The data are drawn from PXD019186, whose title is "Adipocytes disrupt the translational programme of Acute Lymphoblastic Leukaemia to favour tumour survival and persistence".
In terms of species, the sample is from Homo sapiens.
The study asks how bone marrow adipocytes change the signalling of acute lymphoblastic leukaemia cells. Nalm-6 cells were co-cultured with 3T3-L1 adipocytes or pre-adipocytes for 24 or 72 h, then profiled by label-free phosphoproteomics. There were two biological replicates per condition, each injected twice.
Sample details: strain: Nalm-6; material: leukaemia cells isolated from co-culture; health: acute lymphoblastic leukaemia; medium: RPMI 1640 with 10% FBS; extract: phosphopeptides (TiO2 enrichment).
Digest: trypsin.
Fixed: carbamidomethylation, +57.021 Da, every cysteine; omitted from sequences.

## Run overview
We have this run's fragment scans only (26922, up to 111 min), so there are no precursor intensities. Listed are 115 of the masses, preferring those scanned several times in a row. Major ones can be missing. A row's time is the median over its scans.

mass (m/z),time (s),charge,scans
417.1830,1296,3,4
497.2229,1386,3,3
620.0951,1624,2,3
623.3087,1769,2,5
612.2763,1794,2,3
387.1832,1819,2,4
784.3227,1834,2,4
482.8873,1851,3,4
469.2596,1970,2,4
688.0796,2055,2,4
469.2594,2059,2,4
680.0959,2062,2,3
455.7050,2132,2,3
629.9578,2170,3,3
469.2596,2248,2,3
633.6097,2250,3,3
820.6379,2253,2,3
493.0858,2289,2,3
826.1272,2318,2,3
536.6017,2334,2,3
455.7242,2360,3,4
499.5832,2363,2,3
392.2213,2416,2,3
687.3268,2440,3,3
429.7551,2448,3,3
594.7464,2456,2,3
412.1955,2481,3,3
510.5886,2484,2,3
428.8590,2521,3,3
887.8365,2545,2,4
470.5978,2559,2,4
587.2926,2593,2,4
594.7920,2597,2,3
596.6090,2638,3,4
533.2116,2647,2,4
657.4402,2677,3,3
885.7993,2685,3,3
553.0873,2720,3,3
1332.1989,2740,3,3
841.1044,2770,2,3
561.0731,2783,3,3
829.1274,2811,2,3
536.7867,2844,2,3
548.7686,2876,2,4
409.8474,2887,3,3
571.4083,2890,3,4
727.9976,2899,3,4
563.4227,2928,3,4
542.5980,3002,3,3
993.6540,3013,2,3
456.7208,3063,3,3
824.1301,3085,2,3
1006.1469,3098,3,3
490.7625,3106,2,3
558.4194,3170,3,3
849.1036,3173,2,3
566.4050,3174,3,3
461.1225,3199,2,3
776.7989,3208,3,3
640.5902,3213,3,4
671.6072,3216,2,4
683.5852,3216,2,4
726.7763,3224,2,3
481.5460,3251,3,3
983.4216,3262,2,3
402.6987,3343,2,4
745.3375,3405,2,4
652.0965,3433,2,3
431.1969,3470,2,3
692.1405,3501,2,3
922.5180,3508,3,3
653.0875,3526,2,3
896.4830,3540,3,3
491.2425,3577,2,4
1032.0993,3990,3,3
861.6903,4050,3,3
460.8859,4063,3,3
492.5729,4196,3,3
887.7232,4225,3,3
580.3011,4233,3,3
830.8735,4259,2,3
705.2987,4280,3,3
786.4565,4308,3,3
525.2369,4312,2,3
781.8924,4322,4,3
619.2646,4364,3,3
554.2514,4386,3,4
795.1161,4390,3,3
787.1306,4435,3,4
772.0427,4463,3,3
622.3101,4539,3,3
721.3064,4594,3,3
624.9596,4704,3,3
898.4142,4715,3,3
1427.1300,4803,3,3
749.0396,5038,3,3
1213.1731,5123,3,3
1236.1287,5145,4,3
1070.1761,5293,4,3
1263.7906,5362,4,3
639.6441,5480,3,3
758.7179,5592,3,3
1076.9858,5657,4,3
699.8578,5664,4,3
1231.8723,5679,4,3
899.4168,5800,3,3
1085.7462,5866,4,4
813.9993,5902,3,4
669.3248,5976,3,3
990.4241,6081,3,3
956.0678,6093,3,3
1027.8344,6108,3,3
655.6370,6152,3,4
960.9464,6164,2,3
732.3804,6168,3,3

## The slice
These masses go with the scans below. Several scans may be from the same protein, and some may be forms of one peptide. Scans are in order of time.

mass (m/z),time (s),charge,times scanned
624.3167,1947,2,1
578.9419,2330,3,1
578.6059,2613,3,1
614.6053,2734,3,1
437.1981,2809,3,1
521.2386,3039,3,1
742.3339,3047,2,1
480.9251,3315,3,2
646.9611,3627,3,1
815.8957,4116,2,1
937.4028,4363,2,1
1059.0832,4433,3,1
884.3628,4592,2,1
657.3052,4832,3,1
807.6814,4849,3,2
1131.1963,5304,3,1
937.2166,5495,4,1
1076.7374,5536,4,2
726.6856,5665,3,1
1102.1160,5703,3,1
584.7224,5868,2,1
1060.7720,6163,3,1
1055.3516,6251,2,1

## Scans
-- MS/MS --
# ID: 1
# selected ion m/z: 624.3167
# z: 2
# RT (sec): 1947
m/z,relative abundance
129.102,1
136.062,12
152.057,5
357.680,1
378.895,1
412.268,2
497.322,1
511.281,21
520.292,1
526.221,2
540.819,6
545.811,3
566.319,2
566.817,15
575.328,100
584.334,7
Putative peptide: unassigned

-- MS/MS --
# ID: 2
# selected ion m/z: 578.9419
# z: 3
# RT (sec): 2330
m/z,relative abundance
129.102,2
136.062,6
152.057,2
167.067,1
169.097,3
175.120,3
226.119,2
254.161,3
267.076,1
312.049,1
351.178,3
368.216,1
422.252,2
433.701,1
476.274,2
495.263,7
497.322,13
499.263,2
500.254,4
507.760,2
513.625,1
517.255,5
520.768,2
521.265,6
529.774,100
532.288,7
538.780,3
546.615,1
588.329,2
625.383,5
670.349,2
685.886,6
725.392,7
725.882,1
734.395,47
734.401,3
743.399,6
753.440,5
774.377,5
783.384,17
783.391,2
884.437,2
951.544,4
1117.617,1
Putative peptide: VS[Phospho]PRPS[Phospho]PTQQPRPK
How sure: good, 90%
Also possible: none
Source protein: Transmembrane and immunoglobulin domain-containing protein 2 (TMIGD2, Q96BF3)
Fragment annotation: y4 497.322 | y5 625.383 | y6 753.440 | y8 951.544 | y8++ 476.274 | b2 267.076 | y1-H2O 129.102 | y10-H3PO4 1117.617 | y12-H3PO4++ 685.886 | y12-H2O++ 725.882 | b2-H3PO4 169.097 | b4-H3PO4 422.252

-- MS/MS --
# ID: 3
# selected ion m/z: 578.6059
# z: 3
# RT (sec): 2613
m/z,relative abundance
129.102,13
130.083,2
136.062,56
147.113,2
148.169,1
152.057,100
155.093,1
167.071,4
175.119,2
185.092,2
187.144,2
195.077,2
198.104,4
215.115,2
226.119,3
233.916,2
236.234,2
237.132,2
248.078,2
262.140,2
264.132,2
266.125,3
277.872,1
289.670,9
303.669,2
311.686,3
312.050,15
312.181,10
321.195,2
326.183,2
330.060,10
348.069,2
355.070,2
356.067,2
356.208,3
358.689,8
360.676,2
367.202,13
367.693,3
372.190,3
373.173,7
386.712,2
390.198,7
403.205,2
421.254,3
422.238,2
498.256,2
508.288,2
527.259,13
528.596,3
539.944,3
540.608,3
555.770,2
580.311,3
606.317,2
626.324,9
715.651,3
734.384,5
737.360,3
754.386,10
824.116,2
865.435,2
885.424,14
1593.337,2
Putative peptide: QSKLS[Phospho]PQMQVHQDK
How sure: good, 85%
Also possible: QS[Phospho]KLSPQMQVHQDK [speculative, 10%]
Source protein: Nucleosome-remodeling factor subunit BPTF (BPTF, Q12830)
Fragment annotation, assuming the first: y1 147.113 | y2 262.140 | y3 390.198 | y4 527.259 | y4++ 264.132 | y5 626.324 | y6 754.386 | y7 885.424 | y9++ 555.770 | y1-H2O 129.102 | y3-H2O 372.190 | y3-NH3 373.173 | y6-NH3 737.360 | b3-H2O 326.183 | b6-H3PO4++ 312.181

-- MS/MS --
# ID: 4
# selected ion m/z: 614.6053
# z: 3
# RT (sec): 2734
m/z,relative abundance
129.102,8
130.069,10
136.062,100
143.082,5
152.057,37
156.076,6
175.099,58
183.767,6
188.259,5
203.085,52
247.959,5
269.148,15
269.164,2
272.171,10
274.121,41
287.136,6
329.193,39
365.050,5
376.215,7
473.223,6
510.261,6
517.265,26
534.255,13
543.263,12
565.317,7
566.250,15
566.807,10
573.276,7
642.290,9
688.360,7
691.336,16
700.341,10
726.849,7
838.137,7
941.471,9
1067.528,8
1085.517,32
Putative peptide: MAAAGGTVSGPSS[Phospho]ACKPGR
How sure: speculative, 35%
Also possible: MAAAGGTVSGPS[Phospho]SACKPGR [speculative, 30%]; MAAAGGTVS[Phospho]GPSSACKPGR [speculative, 25%]
Source protein: E3 ubiquitin-protein ligase HECTD1 (HECTD1, Q9ULT8)
Fragment annotation, assuming the first: y3 329.193 | y6 688.360 | b2 203.085 | b3 274.121 | y9-H3PO4 941.471 | y11-H3PO4 1085.517 | y11-H3PO4++ 543.263 | y15-H3PO4++ 700.341 | internal AGGT 287.136

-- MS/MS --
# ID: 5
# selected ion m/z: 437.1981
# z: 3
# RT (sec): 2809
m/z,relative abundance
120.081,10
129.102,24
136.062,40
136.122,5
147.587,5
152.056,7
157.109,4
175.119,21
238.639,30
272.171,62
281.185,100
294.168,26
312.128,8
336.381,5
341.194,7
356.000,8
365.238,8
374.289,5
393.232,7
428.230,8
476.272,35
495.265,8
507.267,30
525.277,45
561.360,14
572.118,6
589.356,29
Putative peptide: RHVT[Phospho]LPSS[Phospho]PR
How sure: good, 90%
Also possible: RHVT[Phospho]LPS[Phospho]SPR [speculative, 5%]
Source protein: E3 ubiquitin-protein ligase UBR4 (UBR4, Q5T4S7)
Fragment annotation, assuming the first: y1 175.119 | y2 272.171 | y5++ 312.128 | b2 294.168 | b2++ 147.587 | b3 393.232 | y1-H2O 157.109 | y3-H3PO4 341.194 | y4-H3PO4 428.230 | y5-H3PO4 525.277 | b4-H3PO4 476.272 | b4-H3PO4++ 238.639 | b5-H3PO4 589.356 | a3 365.238

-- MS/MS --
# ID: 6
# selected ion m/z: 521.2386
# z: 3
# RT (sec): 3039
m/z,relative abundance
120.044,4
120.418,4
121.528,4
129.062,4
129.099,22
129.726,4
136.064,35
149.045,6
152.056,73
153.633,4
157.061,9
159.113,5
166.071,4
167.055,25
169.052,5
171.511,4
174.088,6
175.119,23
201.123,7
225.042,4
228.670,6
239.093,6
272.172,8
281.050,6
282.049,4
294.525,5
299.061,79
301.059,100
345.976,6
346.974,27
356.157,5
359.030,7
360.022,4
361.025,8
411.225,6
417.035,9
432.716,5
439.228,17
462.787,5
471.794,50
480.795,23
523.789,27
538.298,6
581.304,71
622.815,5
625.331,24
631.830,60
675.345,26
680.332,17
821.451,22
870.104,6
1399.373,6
Putative peptide: NSTDS[Phospho]RPVSVTYR
How sure: firm, 99%
Also possible: none
Source protein: WD repeat-containing protein 20 (WDR20, Q8TBZ3)
Fragment annotation: y1 175.119 | y3 439.228 | y4 538.298 | y5 625.331 | y7 821.451 | y7++ 411.225 | y9-H3PO4++ 523.789 | y10-H3PO4++ 581.304 | y11-H3PO4++ 631.830 | y12-H3PO4++ 675.345 | a2 174.088

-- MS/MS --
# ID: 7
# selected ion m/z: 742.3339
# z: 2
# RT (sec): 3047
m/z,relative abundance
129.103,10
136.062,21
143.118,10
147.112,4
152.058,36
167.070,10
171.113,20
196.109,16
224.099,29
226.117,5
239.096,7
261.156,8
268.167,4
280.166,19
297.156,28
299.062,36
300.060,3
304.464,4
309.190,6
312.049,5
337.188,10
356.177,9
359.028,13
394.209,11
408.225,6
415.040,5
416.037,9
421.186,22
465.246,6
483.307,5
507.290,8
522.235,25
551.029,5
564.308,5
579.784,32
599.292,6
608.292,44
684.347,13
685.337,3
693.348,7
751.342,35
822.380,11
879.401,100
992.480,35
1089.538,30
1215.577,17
Putative peptide: VAGS[Phospho]PLGATQTCNK
How sure: firm, 99%
Also possible: none
Source protein: Protein BANP (BANP, Q8N9N5)
Fragment annotation: y1 147.112 | y2 261.156 | y3 421.186 | y4 522.235 | y6 751.342 | y7 822.380 | y8 879.401 | y9 992.480 | y10 1089.538 | b2 171.113 | y1-H2O 129.103 | y11-H3PO4++ 579.784 | y12-H3PO4 1215.577 | y12-H3PO4++ 608.292 | b4-H3PO4 297.156 | b5-H3PO4 394.209 | b6-H3PO4 507.290 | a2 143.118 | prec-H3PO4++ 693.348 | internal PLG 268.167

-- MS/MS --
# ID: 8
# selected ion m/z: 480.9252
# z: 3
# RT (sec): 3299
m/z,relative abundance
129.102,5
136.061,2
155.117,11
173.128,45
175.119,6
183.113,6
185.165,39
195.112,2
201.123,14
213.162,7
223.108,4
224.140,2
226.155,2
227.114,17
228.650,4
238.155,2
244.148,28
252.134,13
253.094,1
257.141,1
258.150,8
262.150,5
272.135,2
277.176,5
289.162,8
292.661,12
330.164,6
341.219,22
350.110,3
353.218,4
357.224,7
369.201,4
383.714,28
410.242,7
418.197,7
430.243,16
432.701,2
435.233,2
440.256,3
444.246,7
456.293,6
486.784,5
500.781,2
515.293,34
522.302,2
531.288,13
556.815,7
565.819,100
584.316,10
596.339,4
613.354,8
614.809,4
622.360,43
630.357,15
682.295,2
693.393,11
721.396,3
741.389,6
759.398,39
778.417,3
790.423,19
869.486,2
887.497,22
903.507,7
Putative peptide: VISRPPPSVS[Phospho]PPK
How sure: good, 90%
Also possible: VISRPPPS[Phospho]VSPPK [speculative, 10%]
Source protein: Lysine-specific demethylase 2B (KDM2B, Q8NHM5)
Fragment annotation, assuming the first: y3 341.219 | y11++ 614.809 | b2 213.162 | b4 456.293 | b4++ 228.650 | b5++ 277.176 | y1-H2O 129.102 | y2-H2O 226.155 | y4-H3PO4 410.242 | y6-H3PO4 596.339 | y7-H3PO4 693.393 | y9-H3PO4 887.497 | y10-H3PO4++ 522.302 | y11-H3PO4++ 565.819 | y12-H3PO4++ 622.360 | a2 185.165 | internal ISR 357.224

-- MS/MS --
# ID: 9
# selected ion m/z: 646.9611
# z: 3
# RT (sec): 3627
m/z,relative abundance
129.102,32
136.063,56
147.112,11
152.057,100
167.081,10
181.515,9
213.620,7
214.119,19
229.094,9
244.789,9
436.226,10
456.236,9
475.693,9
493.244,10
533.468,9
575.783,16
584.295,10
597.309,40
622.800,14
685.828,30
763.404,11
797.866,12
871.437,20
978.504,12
Putative peptide: VNNVTS[Phospho]PEFTSVQHGSR
How sure: fair, 70%
Also possible: VNNVT[Phospho]SPEFTSVQHGSR [speculative, 20%]
Source protein: Serine/threonine-protein kinase SMG1 (SMG1, Q96Q15) (or a close relative)
Fragment annotation, assuming the first: y4 456.236 | y5 584.295 | y8 871.437 | y8++ 436.226 | y11++ 622.800 | b2 214.119 | b6-H3PO4 597.309

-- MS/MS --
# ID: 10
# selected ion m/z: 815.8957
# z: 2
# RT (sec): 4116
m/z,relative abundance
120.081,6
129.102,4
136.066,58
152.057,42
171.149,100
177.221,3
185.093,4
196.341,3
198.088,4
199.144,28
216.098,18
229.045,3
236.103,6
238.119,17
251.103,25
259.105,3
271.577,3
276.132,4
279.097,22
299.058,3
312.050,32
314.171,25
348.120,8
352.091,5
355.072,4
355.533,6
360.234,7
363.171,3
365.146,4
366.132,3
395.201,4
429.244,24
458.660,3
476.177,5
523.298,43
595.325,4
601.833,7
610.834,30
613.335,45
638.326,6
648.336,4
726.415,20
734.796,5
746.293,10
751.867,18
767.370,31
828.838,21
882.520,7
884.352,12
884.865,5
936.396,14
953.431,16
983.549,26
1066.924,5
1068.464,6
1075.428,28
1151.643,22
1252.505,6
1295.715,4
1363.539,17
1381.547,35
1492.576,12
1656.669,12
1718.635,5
Putative peptide: GAPSS[Phospho]PATGVLPSPQGK
How sure: firm, 98%
Also possible: none
Source protein: Nucleoporin NUP188 (NUP188, Q5SRE5)
Fragment annotation: y4 429.244 | y6 613.335 | y7 726.415 | y9 882.520 | y10 983.549 | y12 1151.643 | y15++ 751.867 | y1-H2O 129.102 | y6-H2O 595.325 | y13-H3PO4++ 610.834 | internal PSS[Phospho] 352.091

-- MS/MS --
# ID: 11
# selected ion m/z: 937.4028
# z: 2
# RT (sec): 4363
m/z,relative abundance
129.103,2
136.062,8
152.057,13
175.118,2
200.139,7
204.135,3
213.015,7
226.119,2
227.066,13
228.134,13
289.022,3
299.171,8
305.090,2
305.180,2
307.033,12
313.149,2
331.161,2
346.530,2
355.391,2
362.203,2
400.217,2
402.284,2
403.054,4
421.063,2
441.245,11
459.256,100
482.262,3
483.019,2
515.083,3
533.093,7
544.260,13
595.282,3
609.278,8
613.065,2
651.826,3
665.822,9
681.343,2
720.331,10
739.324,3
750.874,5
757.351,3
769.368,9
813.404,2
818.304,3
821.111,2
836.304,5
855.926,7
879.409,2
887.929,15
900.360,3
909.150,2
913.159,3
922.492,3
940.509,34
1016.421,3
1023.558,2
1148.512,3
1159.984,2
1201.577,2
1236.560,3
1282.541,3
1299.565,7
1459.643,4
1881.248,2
Putative peptide: NLATS[Phospho]ADT[Phospho]PPSTVPGTGK
How sure: good, 95%
Also possible: NLAT[Phospho]SADT[Phospho]PPSTVPGTGK [speculative, 5%]
Source protein: Serine/threonine-protein kinase SMG1 (SMG1, Q96Q15)
Fragment annotation, assuming the first: y2 204.135 | y3 305.180 | y4 362.203 | y5 459.256 | y10 940.509 | y12 1236.560 | b2 228.134 | b3 299.171 | b4 400.217 | y1-H2O 129.103 | y5-H2O 441.245 | y10-H2O 922.492 | y11-H3PO4 1023.558 | y15-H3PO4++ 739.324 | a2 200.139 | internal PGTG 313.149 | internal PPSTV 482.262

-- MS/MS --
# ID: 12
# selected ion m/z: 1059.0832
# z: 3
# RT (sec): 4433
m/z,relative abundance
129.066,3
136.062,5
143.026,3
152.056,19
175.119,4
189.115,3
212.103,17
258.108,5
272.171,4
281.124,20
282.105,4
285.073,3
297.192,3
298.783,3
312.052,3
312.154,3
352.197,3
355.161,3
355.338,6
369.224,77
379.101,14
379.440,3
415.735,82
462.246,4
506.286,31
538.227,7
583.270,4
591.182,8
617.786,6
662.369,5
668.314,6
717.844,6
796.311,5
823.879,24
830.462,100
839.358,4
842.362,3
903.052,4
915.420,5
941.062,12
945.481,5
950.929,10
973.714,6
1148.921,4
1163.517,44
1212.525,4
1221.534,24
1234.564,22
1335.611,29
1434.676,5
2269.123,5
Putative peptide: AGEPNSPDAEEAN[Deamidated]S[Phospho]PDVT[Phospho]AGCDPAGVHPPR
How sure: fair, 65%
Also possible: AGEPNSPDAEEANS[Phospho]PDVT[Phospho]AGCDPAGVHPPR isolated at M+1 [speculative, 10%]; AGEPNS[Phospho]PDAEEANS[Phospho]PDVTAGCDPAGVHPPR isolated at M+1 [speculative, 5%]; something else [speculative, 20%]
Source protein: RNA cytosine C(5)-methyltransferase NSUN2 (NSUN2, Q08J23)
Fragment annotation, assuming the first: y1 175.119 | y2 272.171 | y3 369.224 | y4 506.286 | y6 662.369 | y8 830.462 | y8++ 415.735 | b2 129.066 | b3 258.108 | b4 355.161 | b9 839.358 | y3-NH3 352.197 | b6-H2O 538.227 | internal PN 212.103 | internal PDV 312.154 | internal PAGVH 462.246

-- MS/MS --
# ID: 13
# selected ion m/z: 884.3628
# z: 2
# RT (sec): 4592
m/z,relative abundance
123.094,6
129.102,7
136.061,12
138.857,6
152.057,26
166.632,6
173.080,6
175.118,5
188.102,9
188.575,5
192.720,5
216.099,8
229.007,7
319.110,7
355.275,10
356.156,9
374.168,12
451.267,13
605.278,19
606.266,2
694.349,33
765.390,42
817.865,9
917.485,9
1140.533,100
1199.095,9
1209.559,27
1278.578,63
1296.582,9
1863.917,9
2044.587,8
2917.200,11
Putative peptide: GTNTSS[Phospho]PYDAGADYLR
How sure: good, 90%
Also possible: none
Source protein: Zinc finger protein 280C (ZNF280C, Q8ND82)
Fragment annotation: y1 175.118 | y3 451.267 | y6 694.349 | y7 765.390 | y10 1140.533 | b4 374.168 | y11-H3PO4 1209.559 | y11-H3PO4++ 605.278 | y12-H3PO4 1296.582 | b4-H2O 356.156 | internal TN-CO 188.102 | internal TN 216.099

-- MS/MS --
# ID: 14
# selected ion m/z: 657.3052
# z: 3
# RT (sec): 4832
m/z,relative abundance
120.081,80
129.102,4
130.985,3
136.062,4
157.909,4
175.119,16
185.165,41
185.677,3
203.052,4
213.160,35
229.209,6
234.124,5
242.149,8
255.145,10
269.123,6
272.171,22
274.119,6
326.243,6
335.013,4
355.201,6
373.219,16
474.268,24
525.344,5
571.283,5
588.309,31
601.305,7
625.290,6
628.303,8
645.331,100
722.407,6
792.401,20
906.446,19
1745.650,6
Putative peptide: VLLQAS[Phospho]QDENFGNTTPR
How sure: firm, 99%
Also possible: none
Source protein: Nuclear pore complex protein Nup107 (NUP107, P57740)
Fragment annotation: y1 175.119 | y2 272.171 | y3 373.219 | y4 474.268 | y5 588.309 | y6 645.331 | y7 792.401 | y8 906.446 | b2 213.160 | b3 326.243 | b5 525.344 | y2-NH3 255.145 | y5-NH3 571.283 | y6-NH3 628.303 | a2 185.165 | internal LQ 242.149 | imm. F 120.081

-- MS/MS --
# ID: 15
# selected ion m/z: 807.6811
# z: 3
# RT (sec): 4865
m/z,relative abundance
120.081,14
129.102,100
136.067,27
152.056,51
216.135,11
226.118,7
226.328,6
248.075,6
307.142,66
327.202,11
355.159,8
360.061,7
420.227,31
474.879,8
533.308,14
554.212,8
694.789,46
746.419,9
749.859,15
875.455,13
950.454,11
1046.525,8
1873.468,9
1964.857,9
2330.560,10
Putative peptide: FS[Phospho]KPPEDDDANSYENVLICK
How sure: tentative, 45%
Also possible: FSKPPEDDDANS[Phospho]YENVLICK [tentative, 40%]; FSKPPEDDDANSY[Phospho]ENVLICK [speculative, 5%]
Source protein: Linker for activation of T-cells family member 2 (LAT2, Q9GZY6)
Fragment annotation, assuming the first: y2 307.142 | y3 420.227 | y4 533.308 | y6 746.419 | y7 875.455 | y1-H2O 129.102 | internal NVL 327.202 | imm. F 120.081

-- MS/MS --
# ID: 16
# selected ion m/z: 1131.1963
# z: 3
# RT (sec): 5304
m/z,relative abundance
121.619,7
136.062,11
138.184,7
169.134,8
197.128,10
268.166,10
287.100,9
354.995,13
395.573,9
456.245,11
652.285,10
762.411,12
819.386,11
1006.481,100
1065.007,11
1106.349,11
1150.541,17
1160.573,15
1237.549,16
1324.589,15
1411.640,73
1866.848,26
Putative peptide: KLSTTGSSDSIT[Phospho]PVAPTSAVSSSGSPASVMTNMR
How sure: speculative, 25%
Also possible: KLSTTGSSDS[Phospho]ITPVAPTSAVSSSGSPASVMTNMR [speculative, 10%]; KLSTTGS[Phospho]SDSITPVAPTSAVSSSGSPASVMTNMR [speculative, 10%]; KLSTTGSS[Phospho]DSITPVAPTSAVSSSGSPASVMTNMR [speculative, 10%]; something else [tentative, 45%]
Source protein: TSC22 domain family protein 1 (TSC22D1, Q15714), if the peptide is right
Fragment annotation, assuming the first: y5 652.285 | y9 1006.481 | y11 1150.541 | y12 1237.549 | y13 1324.589 | y14 1411.640 | y19 1866.848 | b8 762.411 | b12-H3PO4 1160.573 | internal PV-CO 169.134 | internal PV 197.128 | internal PVA 268.166 | internal PTSAV 456.245

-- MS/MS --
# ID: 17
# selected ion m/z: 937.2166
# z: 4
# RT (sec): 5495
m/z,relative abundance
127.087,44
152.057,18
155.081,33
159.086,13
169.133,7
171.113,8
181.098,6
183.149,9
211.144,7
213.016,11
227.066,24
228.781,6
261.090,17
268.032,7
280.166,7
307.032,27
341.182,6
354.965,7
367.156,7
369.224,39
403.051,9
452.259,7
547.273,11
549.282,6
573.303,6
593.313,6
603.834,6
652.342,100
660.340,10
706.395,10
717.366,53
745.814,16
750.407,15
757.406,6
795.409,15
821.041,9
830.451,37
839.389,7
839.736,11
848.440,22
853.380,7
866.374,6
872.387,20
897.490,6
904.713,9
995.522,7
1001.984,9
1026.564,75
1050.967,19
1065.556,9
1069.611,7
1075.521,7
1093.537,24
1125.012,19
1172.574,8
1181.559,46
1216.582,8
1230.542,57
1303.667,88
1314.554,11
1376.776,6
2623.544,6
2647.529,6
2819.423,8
Putative peptide: VAS[Phospho]PLSPTSLTHTSRPPAALT[Phospho]PVPLSQGDLSHPPR isolated at M+1
How sure: speculative, 15%
Also possible: VASPLS[Phospho]PTSLTHTSRPPAALT[Phospho]PVPLSQGDLSHPPR isolated at M+1 [speculative, 15%]; VAS[Phospho]PLS[Phospho]PTSLTHTSRPPAALTPVPLSQGDLSHPPR isolated at M+1 [speculative, 10%]; something else [tentative, 60%]
Source protein: PHD finger protein 23 (PHF23, Q9BUL5), if the peptide is right
Fragment annotation, assuming the first: y3 369.224 | y5 593.313 | y6 706.395 | y10 1093.537 | y10++ 547.273 | y12 1303.667 | y12++ 652.342 | y14++ 750.407 | y20++ 1065.556 | b2 171.113 | y10-H2O 1075.521

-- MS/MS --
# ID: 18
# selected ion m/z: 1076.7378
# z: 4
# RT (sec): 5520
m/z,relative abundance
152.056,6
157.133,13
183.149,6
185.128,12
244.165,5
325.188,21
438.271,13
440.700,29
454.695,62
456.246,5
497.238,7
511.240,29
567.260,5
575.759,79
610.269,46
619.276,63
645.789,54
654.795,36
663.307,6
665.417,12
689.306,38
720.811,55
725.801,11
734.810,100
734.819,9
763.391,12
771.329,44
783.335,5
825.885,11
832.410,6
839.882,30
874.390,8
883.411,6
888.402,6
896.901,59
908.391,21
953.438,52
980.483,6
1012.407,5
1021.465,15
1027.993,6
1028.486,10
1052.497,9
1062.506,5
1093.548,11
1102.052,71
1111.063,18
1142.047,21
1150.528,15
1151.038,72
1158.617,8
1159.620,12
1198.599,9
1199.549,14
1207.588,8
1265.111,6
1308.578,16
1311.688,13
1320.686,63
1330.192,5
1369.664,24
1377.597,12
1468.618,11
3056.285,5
Putative peptide: DREGPTDHLESACPLNLPLQNNHTAADMYLS[Phospho]PVRS[Phospho]PK
How sure: fair, 65%
Also possible: DREGPTDHLESACPLNLPLQNNHT[Phospho]AADMYLSPVRS[Phospho]PK [speculative, 15%]; DREGPTDHLESACPLNLPLQNNHTAADMY[Phospho]LSPVRS[Phospho]PK [speculative, 5%]
Source protein: Retinoblastoma-associated protein (RB1, P06400)
Fragment annotation, assuming the first: y2 244.165 | y4 567.260 | y6 763.391 | b7 771.329 | b8 908.391 | b8++ 454.695 | b9 1021.465 | b9++ 511.240 | b10 1150.528 | b10++ 575.759 | b11++ 619.276 | b12 1308.578 | b12++ 654.795 | b13 1468.618 | b13++ 734.810 | b14++ 783.335 | b15++ 839.882 | b16++ 896.901 | b17++ 953.438 | y6-H3PO4 665.417 | y7-H3PO4 832.410 | y20-H3PO4++ 1151.038 | y21-H3PO4++ 1207.588 | y24-H3PO4++ 1369.664 | b11-H2O++ 610.269 | b12-H2O++ 645.789 | b13-H2O++ 725.801 | b16-NH3++ 888.402 | internal PLN 325.188 | internal PLNL 438.271

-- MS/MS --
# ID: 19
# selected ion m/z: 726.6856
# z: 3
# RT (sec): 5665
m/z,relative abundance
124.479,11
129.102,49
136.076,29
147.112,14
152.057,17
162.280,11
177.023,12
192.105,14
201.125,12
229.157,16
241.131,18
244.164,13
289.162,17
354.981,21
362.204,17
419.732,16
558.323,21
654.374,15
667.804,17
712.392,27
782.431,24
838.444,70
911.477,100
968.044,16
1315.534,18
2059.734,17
Putative peptide: TRPWLQELSMGS[Phospho]PGPVTNK
How sure: good, 90%
Also possible: none
Source protein: AP-4 complex accessory subunit Tepsin (TEPSIN, Q96N21)
Fragment annotation: y1 147.112 | y3 362.204 | y5 558.323 | y7 712.392 | b5 654.374 | b6 782.431 | b7 911.477 | y1-H2O 129.102 | y9-H3PO4 838.444 | y9-H3PO4++ 419.732 | b2-NH3 241.131 | internal LS 201.125

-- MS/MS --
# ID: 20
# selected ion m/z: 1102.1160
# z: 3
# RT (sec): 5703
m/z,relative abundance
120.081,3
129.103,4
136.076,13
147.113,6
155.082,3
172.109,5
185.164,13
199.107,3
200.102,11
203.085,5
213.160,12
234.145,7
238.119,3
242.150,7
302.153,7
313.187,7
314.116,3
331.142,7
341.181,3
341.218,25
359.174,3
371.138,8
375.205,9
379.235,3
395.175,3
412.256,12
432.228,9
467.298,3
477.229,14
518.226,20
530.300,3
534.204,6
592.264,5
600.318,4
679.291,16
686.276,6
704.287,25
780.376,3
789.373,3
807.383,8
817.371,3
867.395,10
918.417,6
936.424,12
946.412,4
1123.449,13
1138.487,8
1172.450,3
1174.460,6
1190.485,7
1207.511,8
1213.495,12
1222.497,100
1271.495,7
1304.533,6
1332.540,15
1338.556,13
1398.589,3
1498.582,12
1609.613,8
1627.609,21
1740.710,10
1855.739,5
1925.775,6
Putative peptide: VLQAMGYPTGFDADIECMS[Phospho]SDEKSDNESK
How sure: firm, 98%
Also possible: none
Source protein: Spermatid perinuclear RNA-binding protein (STRBP, Q96SI9)
Fragment annotation: y1 147.113 | y2 234.145 | y4 477.229 | y5 592.264 | y6 679.291 | y7 807.383 | y8 936.424 | y10 1138.487 | y22++ 1271.495 | b2 213.160 | b3 341.218 | b4 412.256 | b6 600.318 | y1-H2O 129.103 | y6-H2O++ 331.142 | y7-H2O 789.373 | y8-H2O 918.417 | y11-H3PO4 1207.511 | y12-H3PO4 1338.556 | y13-H3PO4 1498.582 | y14-H3PO4 1627.609 | y15-H3PO4 1740.710 | y16-H3PO4 1855.739 | y20-H3PO4++ 1123.449 | y22-H3PO4++ 1222.497 | y24-H3PO4++ 1332.540 | b23-H2O++ 1304.533 | a2 185.164 | internal QA-CO 172.109 | internal PT 199.107 | internal QA 200.102 | internal AM 203.085 | internal LQ 242.150 | internal LQA 313.187 | internal PTGFD 518.226 | internal IECM 534.204 | imm. F 120.081 | imm. Y 136.076

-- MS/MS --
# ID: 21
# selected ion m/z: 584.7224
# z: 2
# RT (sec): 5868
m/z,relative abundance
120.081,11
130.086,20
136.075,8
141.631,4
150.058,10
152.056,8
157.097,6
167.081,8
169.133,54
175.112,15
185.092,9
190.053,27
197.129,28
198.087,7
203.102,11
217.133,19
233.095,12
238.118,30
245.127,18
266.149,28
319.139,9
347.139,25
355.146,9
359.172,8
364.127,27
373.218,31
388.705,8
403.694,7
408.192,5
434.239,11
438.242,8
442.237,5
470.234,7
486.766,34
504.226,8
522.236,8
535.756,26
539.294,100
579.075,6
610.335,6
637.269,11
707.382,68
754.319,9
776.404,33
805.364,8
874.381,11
Putative peptide: TTNPFYNT[Phospho]M
How sure: good, 85%
Also possible: something else [speculative, 15%]
Source protein: Protein phosphatase Slingshot homolog 2 (SSH2, Q76I76)
Fragment annotation: y1 150.058 | b2 203.102 | y2-H3PO4 233.095 | y3-H3PO4 347.139 | y6-H3PO4 754.319 | b2-H2O 185.092 | imm. F 120.081 | imm. Y 136.075

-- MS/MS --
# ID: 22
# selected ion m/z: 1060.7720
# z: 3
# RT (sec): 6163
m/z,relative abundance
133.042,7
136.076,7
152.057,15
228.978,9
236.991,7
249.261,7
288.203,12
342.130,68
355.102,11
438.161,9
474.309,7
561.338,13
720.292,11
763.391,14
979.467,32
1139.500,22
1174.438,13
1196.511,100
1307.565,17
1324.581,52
Putative peptide: [Gln->pyro-Glu]-QEQS[Phospho]PNANNDQPEDLIQGCSESDSSVLR
How sure: good, 90%
Also possible: none
Source protein: Nucleosome-remodeling factor subunit BPTF (BPTF, Q12830)
Fragment annotation: y2 288.203 | y4 474.309 | y5 561.338 | y7 763.391 | y9 979.467 | y10 1139.500 | y11 1196.511 | y12 1324.581 | y12-NH3 1307.565 | b4-H3PO4 438.161 | b7-H3PO4 720.292 | internal PED 342.130 | imm. C(cam) 133.042

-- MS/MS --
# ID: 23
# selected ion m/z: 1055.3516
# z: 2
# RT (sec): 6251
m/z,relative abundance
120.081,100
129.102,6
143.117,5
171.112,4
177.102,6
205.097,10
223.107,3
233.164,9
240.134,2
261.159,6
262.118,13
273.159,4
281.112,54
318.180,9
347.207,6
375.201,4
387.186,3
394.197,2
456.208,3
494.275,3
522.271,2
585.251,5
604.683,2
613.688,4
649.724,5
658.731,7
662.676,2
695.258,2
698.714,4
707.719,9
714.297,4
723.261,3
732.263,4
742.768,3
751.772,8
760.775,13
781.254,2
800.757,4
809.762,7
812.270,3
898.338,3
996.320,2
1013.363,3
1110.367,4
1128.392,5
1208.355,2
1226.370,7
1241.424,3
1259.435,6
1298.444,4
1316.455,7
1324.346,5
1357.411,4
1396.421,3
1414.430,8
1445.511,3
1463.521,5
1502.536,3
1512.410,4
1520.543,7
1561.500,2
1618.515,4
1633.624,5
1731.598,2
Putative peptide: KEES[Phospho]EES[Phospho]DDDMGFGLFD
How sure: firm, 99%
Also possible: none
Source protein: Large ribosomal subunit protein P2 (RPLP2, P05387) (or a close relative)
Fragment annotation: y2 281.112 | y3 394.197 | b3 387.186 | b6 812.270 | b10 1324.346 | b10++ 662.676 | b12 1512.410 | b2-H2O 240.134 | b4-H3PO4 456.208 | b5-H3PO4 585.251 | b6-H3PO4 714.297 | b8-H3PO4 996.320 | b10-H3PO4 1226.370 | b10-H3PO4++ 613.688 | b11-H3PO4 1357.411 | b12-H3PO4 1414.430 | b12-H3PO4++ 707.719 | b13-H3PO4 1561.500 | b13-H3PO4++ 781.254 | b14-H3PO4 1618.515 | b14-H3PO4++ 809.762 | b15-H3PO4 1731.598 | internal GL-CO 143.117 | internal GL 171.112 | internal GF-CO 177.102 | internal GF 205.097 | internal LF-CO 233.164 | internal LF 261.159 | internal GFG 262.118 | internal FGL 318.180 | internal GFGL 375.201 | imm. F 120.081

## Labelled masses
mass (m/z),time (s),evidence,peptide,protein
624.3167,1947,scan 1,unknown,-
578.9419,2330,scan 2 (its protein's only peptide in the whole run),VS[Phospho]PRPS[Phospho]PTQQPRPK,TMIGD2 (rests on one peptide)
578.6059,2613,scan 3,QSKLS[Phospho]PQMQVHQDK (site uncertain),BPTF
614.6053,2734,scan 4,MAAAGGTVSGPSS[Phospho]ACKPGR (site uncertain),HECTD1
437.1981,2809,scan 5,RHVT[Phospho]LPSS[Phospho]PR (site uncertain),UBR4
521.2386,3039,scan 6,NSTDS[Phospho]RPVSVTYR,WDR20
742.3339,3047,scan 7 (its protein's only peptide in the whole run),VAGS[Phospho]PLGATQTCNK,BANP (rests on one peptide)
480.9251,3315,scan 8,VISRPPPSVS[Phospho]PPK (site uncertain),KDM2B
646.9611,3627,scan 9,VNNVTS[Phospho]PEFTSVQHGSR (site uncertain),SMG1 (or a close relative)
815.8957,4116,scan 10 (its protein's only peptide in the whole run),GAPSS[Phospho]PATGVLPSPQGK,NUP188 (rests on one peptide)
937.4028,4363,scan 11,NLATS[Phospho]ADT[Phospho]PPSTVPGTGK (site uncertain),SMG1
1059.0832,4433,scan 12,AGEPNSPDAEEAN[Deamidated]S[Phospho]PDVT[Phospho]AGCDPAGVHPPR (modification uncertain),NSUN2
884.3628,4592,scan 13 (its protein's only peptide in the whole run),GTNTSS[Phospho]PYDAGADYLR,ZNF280C (rests on one peptide)
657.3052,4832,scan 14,VLLQAS[Phospho]QDENFGNTTPR,NUP107
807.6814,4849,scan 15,FS[Phospho]KPPEDDDANSYENVLICK (site uncertain),LAT2
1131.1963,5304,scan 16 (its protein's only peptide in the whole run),KLSTTGSSDSIT[Phospho]PVAPTSAVSSSGSPASVMTNMR (only a guess),"TSC22D1, if the peptide is right (rests on one peptide)"
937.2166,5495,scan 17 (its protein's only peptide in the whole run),VAS[Phospho]PLSPTSLTHTSRPPAALT[Phospho]PVPLSQGDLSHPPR isolated at M+1 (only a guess),"PHF23, if the peptide is right (rests on one peptide)"
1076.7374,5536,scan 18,DREGPTDHLESACPLNLPLQNNHTAADMYLS[Phospho]PVRS[Phospho]PK (site uncertain),RB1
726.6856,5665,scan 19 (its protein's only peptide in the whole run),TRPWLQELSMGS[Phospho]PGPVTNK,TEPSIN (rests on one peptide)
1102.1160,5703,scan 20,VLQAMGYPTGFDADIECMS[Phospho]SDEKSDNESK,STRBP
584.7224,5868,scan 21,TTNPFYNT[Phospho]M,SSH2
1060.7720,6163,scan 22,[Gln->pyro-Glu]-QEQS[Phospho]PNANNDQPEDLIQGCSESDSSVLR,BPTF
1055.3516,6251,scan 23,KEES[Phospho]EES[Phospho]DDDMGFGLFD,RPLP2 (or a close relative)

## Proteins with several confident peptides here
- Scans 3 and 22: 2 peptides of Nucleosome-remodeling factor subunit BPTF (BPTF, Q12830). These scans cover residues 1248-1275 and 2366-2379 of its 3046 residues.
- Scans 9 and 11: 2 peptides of Serine/threonine-protein kinase SMG1 (SMG1, Q96Q15). These scans cover residues 110-126 and 3566-3583 of its 3661 residues. 1 of the peptides could also come from a close relative.